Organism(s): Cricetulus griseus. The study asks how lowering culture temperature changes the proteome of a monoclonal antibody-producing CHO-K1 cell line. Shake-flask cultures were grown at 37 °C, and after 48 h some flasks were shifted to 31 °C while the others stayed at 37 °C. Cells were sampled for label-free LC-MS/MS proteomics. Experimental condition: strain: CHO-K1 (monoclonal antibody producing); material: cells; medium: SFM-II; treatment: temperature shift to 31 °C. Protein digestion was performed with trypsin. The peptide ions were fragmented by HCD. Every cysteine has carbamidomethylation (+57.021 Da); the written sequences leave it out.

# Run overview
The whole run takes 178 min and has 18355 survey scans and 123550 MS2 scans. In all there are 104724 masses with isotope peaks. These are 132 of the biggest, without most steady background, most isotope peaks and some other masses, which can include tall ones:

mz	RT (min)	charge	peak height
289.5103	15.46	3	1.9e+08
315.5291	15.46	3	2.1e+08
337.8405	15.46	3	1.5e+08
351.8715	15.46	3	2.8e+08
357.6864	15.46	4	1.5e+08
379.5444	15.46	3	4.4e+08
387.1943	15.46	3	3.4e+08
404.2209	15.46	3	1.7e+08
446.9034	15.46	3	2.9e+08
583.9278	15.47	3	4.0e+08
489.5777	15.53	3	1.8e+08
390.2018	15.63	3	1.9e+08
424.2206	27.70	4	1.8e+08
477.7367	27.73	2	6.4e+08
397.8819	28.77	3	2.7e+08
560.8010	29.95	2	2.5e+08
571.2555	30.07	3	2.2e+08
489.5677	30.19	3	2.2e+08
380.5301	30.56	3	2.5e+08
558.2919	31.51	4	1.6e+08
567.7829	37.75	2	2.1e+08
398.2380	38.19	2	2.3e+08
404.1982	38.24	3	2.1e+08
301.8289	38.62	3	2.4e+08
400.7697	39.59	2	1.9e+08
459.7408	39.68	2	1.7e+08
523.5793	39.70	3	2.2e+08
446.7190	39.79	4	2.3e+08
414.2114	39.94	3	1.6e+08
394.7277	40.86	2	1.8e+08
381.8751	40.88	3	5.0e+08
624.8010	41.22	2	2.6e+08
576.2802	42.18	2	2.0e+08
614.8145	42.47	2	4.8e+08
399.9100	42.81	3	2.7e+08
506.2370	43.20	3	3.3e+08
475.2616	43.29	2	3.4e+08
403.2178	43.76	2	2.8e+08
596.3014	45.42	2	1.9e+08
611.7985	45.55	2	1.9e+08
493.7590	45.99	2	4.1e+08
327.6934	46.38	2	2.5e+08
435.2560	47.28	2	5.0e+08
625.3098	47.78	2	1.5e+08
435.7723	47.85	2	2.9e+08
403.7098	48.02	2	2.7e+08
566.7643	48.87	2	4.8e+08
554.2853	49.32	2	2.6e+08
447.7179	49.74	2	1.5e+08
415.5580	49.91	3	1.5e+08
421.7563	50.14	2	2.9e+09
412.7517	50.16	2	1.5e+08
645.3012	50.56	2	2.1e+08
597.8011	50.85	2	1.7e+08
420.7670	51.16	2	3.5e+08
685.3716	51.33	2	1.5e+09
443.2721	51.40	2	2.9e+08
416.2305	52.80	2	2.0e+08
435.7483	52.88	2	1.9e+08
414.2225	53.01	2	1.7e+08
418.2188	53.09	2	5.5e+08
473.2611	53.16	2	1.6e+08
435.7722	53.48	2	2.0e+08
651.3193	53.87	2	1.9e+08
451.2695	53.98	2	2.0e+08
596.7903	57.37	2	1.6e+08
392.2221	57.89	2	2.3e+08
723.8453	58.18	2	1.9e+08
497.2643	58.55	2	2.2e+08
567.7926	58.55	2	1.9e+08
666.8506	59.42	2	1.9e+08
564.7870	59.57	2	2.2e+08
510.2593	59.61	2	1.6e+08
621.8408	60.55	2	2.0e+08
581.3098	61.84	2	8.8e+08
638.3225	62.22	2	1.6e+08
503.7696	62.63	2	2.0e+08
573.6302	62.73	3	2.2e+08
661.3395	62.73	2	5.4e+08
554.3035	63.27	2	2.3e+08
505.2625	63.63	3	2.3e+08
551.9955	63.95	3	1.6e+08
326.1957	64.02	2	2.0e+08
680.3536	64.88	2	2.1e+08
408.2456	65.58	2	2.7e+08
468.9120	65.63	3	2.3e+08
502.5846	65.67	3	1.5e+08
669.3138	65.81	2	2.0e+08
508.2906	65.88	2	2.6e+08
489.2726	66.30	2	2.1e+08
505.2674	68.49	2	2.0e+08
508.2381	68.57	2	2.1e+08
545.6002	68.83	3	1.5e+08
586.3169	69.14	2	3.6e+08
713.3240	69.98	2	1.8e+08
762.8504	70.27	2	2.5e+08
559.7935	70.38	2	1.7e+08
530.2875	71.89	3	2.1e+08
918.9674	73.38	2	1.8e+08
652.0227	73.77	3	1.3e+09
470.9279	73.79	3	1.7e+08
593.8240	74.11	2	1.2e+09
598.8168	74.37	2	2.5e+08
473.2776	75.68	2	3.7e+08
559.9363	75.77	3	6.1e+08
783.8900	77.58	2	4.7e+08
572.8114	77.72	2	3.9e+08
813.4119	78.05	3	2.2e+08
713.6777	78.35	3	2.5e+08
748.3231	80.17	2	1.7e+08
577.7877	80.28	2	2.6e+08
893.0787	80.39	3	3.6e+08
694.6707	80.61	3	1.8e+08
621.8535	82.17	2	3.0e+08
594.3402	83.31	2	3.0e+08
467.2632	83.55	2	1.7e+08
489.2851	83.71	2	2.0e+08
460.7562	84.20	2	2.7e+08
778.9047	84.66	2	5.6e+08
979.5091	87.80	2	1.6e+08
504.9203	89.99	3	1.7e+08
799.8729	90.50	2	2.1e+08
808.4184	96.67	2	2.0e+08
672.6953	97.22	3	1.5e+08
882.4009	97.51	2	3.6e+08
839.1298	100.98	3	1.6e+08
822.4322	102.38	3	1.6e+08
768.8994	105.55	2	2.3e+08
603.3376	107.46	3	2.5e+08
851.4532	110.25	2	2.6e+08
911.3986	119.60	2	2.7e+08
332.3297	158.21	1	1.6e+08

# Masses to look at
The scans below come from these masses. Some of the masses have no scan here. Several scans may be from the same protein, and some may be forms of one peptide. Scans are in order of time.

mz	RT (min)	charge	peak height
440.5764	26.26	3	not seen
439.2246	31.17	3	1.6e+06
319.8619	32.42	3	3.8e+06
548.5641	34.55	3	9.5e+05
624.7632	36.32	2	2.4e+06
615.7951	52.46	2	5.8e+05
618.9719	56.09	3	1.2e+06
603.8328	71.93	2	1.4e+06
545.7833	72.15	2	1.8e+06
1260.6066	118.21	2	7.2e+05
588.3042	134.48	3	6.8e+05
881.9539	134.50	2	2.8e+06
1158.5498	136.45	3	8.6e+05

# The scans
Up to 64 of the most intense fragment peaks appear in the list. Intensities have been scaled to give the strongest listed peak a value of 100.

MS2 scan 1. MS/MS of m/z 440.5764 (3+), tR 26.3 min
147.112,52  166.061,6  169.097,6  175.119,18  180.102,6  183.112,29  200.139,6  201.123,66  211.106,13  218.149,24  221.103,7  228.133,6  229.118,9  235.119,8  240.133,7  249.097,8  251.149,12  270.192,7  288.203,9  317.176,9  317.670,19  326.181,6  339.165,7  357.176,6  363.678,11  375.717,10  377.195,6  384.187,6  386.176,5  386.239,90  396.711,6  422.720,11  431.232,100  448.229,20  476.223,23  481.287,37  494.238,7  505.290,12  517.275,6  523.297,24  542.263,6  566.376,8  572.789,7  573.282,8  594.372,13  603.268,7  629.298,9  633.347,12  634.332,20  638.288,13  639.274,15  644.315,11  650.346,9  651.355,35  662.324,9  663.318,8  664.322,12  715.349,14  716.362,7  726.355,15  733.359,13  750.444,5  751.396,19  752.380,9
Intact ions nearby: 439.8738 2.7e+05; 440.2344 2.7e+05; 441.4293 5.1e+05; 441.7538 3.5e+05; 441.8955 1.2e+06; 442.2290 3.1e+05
Ions assigned: 147.11 -> y1 +K, 542.26 -> y5, 629.30 -> y6 +S, 726.36 -> y7 +P, 363.68 -> y7^2, 270.19 -> b2 +RL, 481.29 -> b4 +PN, 594.37 -> b5 +L, 175.12 -> b3-H2O^2, 566.38 -> a5
Possible identities:
1) RLPNLPSHSGNK, probability 0.99

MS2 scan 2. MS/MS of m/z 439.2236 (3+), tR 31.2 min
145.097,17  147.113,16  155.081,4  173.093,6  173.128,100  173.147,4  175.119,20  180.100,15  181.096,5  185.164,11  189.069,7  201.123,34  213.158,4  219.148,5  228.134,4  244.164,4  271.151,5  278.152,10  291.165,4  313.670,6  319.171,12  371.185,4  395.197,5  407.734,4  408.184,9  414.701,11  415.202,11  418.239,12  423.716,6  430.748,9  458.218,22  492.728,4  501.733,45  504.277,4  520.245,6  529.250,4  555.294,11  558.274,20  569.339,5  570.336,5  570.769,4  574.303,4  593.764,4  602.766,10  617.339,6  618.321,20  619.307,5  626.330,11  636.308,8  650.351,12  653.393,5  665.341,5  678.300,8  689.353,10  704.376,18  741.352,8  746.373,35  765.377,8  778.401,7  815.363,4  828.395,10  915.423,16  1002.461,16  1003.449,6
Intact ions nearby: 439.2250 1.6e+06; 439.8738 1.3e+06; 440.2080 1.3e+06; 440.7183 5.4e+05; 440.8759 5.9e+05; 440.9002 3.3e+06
Ions assigned: 175.12 -> y1 +R, 319.17 -> y3 +GS, 418.24 -> y4 +V, 555.29 -> y5 +H, 278.15 -> y5^2, 626.33 -> y6 +A, 313.67 -> y6^2, 741.35 -> y7 +D, 371.19 -> y7^2, 828.40 -> y8 +S, 414.70 -> y8^2, 915.42 -> y9 +S, 458.22 -> y9^2, 1002.46 -> y10 +S, 501.73 -> y10^2, 558.27 -> y11^2 +I, 201.12 -> b2 +TV, 492.73 -> y10-H2O^2, 173.13 -> a2, 185.16 -> int. VI-CO, 213.16 -> int. VI, 415.20 -> y8^2 isotope
Possible identities:
1) TVISSSDAHVGSR, probability 0.99

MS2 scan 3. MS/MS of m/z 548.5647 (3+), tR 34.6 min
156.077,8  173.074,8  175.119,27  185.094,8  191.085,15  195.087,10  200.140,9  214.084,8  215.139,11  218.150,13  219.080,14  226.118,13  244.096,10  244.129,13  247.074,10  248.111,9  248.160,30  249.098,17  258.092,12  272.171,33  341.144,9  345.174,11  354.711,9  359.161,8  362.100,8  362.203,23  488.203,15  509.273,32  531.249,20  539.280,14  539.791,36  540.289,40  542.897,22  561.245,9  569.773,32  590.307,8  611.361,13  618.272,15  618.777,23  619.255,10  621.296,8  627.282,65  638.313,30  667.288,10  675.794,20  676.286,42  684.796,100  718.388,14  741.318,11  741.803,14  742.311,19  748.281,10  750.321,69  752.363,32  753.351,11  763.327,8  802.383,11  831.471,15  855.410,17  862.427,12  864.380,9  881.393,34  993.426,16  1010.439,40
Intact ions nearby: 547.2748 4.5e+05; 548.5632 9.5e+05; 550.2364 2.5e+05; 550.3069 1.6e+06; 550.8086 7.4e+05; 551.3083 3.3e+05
Ions assigned: 248.16 -> y2 +TK, 362.20 -> y3 +N, 509.27 -> y4 +F, 638.31 -> y5 +E, 752.36 -> y6 +N, 881.39 -> y7 +E, 1010.44 -> y8 +E, 569.77 -> y9^2 +K, 627.28 -> y10^2 +D, 684.80 -> y11^2 +D, 750.32 -> y12^2 +M, 345.17 -> y3-NH3, 621.30 -> y5-NH3, 864.38 -> y7-NH3, 993.43 -> y8-NH3, 618.27 -> y10-H2O^2, 618.78 -> y10-NH3^2, 675.79 -> y11-H2O^2, 676.29 -> y11-NH3^2, 741.32 -> y12-H2O^2, 741.80 -> y12-NH3^2, 258.09 -> b3-H2O, 542.90 -> precursor-NH3^3, 191.09 -> int. SM-CO, 219.08 -> int. SM, 244.13 -> int. DK, 247.07 -> int. MD, 362.10 -> int. MDD, 742.31 -> y12-NH3^2 isotope
Possible identities:
1) GSMDDKEENEFNTK, probability 0.99

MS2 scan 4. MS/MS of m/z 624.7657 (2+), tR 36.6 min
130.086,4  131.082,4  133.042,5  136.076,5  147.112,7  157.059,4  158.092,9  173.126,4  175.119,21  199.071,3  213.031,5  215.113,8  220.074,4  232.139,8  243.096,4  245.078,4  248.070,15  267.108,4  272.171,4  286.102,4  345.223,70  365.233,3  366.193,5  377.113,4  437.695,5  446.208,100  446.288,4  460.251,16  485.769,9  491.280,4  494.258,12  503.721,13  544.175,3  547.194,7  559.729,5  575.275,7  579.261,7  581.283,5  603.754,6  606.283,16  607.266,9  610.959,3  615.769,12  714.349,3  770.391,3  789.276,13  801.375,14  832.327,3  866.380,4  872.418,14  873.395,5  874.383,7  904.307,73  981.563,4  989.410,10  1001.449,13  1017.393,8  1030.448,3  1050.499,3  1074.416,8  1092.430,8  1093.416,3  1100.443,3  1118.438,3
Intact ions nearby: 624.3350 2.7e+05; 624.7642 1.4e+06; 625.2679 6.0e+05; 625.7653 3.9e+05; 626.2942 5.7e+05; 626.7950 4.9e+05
Ions assigned: 175.12 -> y1 +R, 232.14 -> y2 +G, 345.22 -> y3 +I, 460.25 -> y4 +D, 575.28 -> y5 +D, 366.19 -> y6^2 +R, 446.21 -> y7^2 +C, 503.72 -> y8^2 +D, 243.10 -> b2 +(ac)-AE, 789.28 -> b6, 904.31 -> b7 +D, 1017.39 -> b8 +I, 1074.42 -> b9 +G, 158.09 -> y1-NH3, 215.11 -> y2-NH3, 714.35 -> y6-NH3, 873.40 -> y7-H2O, 874.38 -> y7-NH3, 437.70 -> y7-NH3^2, 989.41 -> y8-NH3, 1118.44 -> y9-NH3, 559.73 -> y9-NH3^2, 245.08 -> int. ED, 547.19 -> int. DCRD, 133.04 -> immonium C(cam)
Possible identities:
1) (ac)-AEDCRDDIGR, probability 0.99
Further peaks fit a co-eluting peptide: SCEAGYSPSYK, charge 2, m/z 624.76; its peaks: 147.11 -> y1, 248.07 -> b2, 377.11 -> b3, 494.26 -> y4, 801.38 -> y7, 872.42 -> y8, 1001.45 -> y9

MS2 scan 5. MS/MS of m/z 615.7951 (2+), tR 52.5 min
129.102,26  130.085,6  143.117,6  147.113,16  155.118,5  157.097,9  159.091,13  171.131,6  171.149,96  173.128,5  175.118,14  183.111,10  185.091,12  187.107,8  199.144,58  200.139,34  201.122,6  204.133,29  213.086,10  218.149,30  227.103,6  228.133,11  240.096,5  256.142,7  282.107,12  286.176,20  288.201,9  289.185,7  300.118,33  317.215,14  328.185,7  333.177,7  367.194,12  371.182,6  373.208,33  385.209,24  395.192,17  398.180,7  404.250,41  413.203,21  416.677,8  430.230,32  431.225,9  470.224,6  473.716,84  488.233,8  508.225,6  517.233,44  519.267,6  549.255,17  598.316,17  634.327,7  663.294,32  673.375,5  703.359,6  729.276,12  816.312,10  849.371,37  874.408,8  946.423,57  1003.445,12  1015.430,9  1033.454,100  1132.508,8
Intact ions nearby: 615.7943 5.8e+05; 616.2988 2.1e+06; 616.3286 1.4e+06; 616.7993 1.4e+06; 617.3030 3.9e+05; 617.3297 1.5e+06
Ions assigned: 147.11 -> y1 +K, 204.13 -> y2 +G, 333.18 -> y3 +E, 430.23 -> y4 +P, 874.41 -> y8, 1003.45 -> y9 +E, 228.13 -> b2 +NL, 129.10 -> y1-H2O, 130.09 -> y1-NH3, 187.11 -> y2-NH3, 413.20 -> y4-NH3, 200.14 -> a2
Possible identities:
1) NLEDDTLPEGK, probability 0.90
Further peaks fit a co-eluting peptide: VVSPWNSEDAK, charge 2, m/z 616.30; its peaks: 199.14 -> b2, 218.15 -> y2, 286.18 -> b3, 663.29 -> y6, 849.37 -> y7, 946.42 -> y8, 1033.45 -> y9

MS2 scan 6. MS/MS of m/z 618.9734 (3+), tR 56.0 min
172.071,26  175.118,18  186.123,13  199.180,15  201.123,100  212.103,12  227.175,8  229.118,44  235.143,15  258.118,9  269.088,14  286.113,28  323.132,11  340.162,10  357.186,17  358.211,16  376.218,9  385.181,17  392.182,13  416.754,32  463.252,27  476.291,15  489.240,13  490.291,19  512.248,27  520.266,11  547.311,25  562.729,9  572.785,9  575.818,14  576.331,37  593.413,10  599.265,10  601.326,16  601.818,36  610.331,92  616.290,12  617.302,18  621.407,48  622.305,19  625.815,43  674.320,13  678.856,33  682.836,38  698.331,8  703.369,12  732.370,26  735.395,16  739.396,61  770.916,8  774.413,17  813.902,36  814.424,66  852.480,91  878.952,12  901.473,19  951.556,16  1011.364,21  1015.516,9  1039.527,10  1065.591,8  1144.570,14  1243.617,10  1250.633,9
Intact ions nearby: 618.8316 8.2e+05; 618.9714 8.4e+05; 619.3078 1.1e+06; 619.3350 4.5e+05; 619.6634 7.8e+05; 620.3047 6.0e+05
Ions assigned: 175.12 -> y1 +R, 489.24 -> y4 +GQE, 703.37 -> y6 +TL, 774.41 -> y7 +A, 1039.53 -> y9 +HQ, 520.27 -> y9^2, 1250.63 -> y11 +PN, 625.82 -> y11^2, 682.84 -> y12^2 +N, 732.37 -> y13^2 +V, 813.90 -> y14^2 +Y, 229.12 -> b2 +DL, 392.18 -> b3 +Y, 617.30 -> y11-NH3^2, 674.32 -> y12-NH3^2, 201.12 -> a2
Possible identities:
1) DLYVNPNHQATLGQER, probability 0.99
Further peaks fit a co-eluting peptide: GNNVLYISTQK, charge 2, m/z 618.83; its peaks: 172.07 -> b2, 286.11 -> b3, 376.22 -> y3, 385.18 -> b4, 463.25 -> y4, 576.33 -> y5, 739.40 -> y6, 852.48 -> y7, 1065.59 -> y9

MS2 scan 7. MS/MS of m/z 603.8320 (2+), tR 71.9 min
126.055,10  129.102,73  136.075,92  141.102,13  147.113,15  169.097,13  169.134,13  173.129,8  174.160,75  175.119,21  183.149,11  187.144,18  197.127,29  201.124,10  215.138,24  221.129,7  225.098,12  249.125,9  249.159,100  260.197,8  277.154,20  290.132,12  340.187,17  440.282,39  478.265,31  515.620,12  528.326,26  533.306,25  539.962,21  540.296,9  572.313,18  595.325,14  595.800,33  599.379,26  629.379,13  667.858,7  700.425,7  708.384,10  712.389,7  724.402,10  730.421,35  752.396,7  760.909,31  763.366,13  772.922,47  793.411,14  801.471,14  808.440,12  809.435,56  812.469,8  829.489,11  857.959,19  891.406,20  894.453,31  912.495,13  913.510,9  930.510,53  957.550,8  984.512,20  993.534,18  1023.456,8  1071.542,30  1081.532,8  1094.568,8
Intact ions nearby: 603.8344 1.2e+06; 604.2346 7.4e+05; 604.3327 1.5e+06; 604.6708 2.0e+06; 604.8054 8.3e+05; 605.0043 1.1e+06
Ions assigned: 147.11 -> y1 +K, 260.20 -> y2 +I, 599.38 -> y5 +PLE, 700.43 -> y6 +T, 801.47 -> y7 +T, 930.51 -> y8 +E, 277.15 -> b2 +YI, 129.10 -> y1-H2O, 912.50 -> y8-H2O, 249.16 -> a2, 595.33 -> precursor-NH3^2, 340.19 -> int. PLE, 136.08 -> immonium Y
Possible identities:
1) YIETTPLEIK, probability 0.99

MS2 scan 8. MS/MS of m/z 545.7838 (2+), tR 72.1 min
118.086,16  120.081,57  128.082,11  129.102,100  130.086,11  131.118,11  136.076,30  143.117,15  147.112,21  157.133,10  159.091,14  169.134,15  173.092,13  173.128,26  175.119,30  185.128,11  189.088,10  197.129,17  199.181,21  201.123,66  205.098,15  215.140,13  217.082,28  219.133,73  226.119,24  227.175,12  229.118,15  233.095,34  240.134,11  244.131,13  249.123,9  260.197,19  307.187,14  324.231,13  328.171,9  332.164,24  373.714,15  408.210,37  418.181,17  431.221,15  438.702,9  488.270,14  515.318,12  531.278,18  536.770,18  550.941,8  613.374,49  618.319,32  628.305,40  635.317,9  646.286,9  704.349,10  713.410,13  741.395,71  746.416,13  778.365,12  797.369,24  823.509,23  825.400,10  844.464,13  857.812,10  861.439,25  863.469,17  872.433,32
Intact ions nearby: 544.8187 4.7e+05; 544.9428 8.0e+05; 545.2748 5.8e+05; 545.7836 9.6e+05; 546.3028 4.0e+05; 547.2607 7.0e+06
Ions assigned: 118.09 -> y1 +V, 219.13 -> y2 +T, 418.18 -> b3 +KCE, 628.31 -> b5 +PI, 741.40 -> b6 +I, 872.43 -> b7 +M, 201.12 -> y2-H2O, 332.16 -> y3-H2O, 536.77 -> precursor-H2O^2
Possible identities:
1) KCEPIIMTV, probability 0.98

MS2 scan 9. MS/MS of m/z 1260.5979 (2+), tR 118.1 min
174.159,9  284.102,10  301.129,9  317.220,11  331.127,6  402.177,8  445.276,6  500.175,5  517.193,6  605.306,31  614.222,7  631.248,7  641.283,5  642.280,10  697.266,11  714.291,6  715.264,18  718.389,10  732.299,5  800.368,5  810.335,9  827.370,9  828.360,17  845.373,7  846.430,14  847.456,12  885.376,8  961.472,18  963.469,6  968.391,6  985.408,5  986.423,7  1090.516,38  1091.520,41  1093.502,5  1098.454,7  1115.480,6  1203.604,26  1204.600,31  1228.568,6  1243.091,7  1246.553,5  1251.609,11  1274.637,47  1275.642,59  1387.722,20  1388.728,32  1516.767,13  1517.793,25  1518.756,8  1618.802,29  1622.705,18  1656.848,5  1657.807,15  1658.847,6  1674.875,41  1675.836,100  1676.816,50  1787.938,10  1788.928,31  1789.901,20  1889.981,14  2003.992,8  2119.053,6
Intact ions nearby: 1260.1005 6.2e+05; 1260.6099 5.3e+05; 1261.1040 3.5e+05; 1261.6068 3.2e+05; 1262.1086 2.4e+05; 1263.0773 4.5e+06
Ions assigned: -
Possible identities: no reliable match

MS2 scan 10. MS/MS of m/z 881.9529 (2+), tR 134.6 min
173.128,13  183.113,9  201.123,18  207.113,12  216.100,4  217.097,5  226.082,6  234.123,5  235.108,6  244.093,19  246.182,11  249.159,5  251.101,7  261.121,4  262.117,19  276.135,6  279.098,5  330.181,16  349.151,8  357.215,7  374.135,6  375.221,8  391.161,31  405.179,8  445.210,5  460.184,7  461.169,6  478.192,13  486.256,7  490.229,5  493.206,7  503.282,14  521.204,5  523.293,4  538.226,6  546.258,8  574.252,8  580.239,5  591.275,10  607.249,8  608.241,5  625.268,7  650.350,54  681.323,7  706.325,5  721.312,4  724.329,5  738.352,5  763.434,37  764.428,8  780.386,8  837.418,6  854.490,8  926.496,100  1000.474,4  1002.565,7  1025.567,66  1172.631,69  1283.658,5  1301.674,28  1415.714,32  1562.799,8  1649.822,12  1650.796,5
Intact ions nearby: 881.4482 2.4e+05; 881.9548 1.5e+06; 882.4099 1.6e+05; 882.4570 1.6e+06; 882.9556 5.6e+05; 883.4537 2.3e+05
Ions assigned: 246.18 -> y2 +VK, 375.22 -> y3 +E, 503.28 -> y4 +Q, 650.35 -> y5 +F, 763.43 -> y6 +I, 926.50 -> y7 +Y, 1025.57 -> y8 +V, 1172.63 -> y9 +F, 1301.67 -> y10 +E, 1415.71 -> y11 +N, 1562.80 -> y12 +F, 1649.82 -> y13 +S, 201.12 -> b2 +IS, 591.28 -> b5 +FNE, 738.35 -> b6 +F, 837.42 -> b7 +V, 1000.47 -> b8 +Y, 357.22 -> y3-H2O, 486.26 -> y4-NH3, 1283.66 -> y10-H2O, 183.11 -> b2-H2O, 330.18 -> b3-H2O, 445.21 -> b4-NH3, 574.25 -> b5-NH3, 721.31 -> b6-NH3, 173.13 -> a2, 207.11 -> int. SF-CO, 216.10 -> int. NE-CO, 217.10 -> int. SF-H2O, 226.08 -> int. NE-H2O, 234.12 -> int. FN-CO, 235.11 -> int. SF, 244.09 -> int. NE, 262.12 -> int. FN, 276.14 -> int. FQ, 349.15 -> int. SFN, 391.16 -> int. FNE, 405.18 -> int. FQE, 478.19 -> int. SFNE, 490.23 -> int. NEFV, 523.29 -> int. FVYI, 538.23 -> int. FNEF
Possible identities:
1) ISFNEFVYIFQEVK, probability 0.99

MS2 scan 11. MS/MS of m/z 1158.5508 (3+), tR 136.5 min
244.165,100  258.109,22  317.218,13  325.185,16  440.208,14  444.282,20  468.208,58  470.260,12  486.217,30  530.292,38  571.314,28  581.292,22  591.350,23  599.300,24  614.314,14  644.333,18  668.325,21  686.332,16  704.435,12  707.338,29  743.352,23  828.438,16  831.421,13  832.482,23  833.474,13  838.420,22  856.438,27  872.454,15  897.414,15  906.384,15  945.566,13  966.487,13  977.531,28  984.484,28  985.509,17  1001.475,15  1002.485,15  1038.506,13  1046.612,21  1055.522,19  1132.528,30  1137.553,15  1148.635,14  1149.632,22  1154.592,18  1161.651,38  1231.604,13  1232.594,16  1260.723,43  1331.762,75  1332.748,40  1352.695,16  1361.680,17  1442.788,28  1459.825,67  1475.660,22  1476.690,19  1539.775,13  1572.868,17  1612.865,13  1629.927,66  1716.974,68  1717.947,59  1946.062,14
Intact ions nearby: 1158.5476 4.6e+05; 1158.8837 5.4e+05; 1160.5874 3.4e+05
Ions assigned: 530.29 -> y5, 644.33 -> y6 +N, 872.45 -> y8 +DI, 1001.48 -> y9 +E, 1132.53 -> y10 +M, 1231.60 -> y11 +V, 1475.66 -> y13 +DE, 831.42 -> b7, 1002.49 -> y9 isotope
Possible identities:
1) SKEEPLFTFNLDEFVTVDEVMEDINPSQAK with an M+2 precursor, probability 0.70
2) SKEEPLFTFN(deam)LDEFVTVDEVMEDINPSQAK with an M+1 precursor, probability 0.20
Deamidation and a 13C precursor both add about 1 Da.

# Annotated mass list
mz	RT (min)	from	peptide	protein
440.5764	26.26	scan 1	RLPNLPSHSGNK	Znf638
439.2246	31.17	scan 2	TVISSSDAHVGSR	Znf638
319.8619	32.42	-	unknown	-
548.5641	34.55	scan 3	GSMDDKEENEFNTK	Znf638
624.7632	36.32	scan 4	(ac)-AEDCRDDIGR	Elavl1
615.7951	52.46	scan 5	NLEDDTLPEGK	Znf638
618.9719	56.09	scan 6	DLYVNPNHQATLGQER	Arfgef2
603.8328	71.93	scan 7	YIETTPLEIK	Znf638
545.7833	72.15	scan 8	KCEPIIMTV	Coro1c
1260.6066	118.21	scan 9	unknown	-
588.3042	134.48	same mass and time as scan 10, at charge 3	ISFNEFVYIFQEVK	PLS3
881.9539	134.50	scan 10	ISFNEFVYIFQEVK	PLS3
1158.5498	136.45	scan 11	SKEEPLFTFNLDEFVTVDEVMEDINPSQAK with an M+2 precursor (uncertain)	Znf638

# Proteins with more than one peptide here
- Scans 1, 2, 3, 5, 7 and 11: 6 peptides of Zinc finger protein 638 isoform X7 (Znf638, A0A9J7H4C5). These scans cover residues 185-196, 353-365, 641-651, 731-740, 1292-1305 and 1514-1543 of its 1954 residues.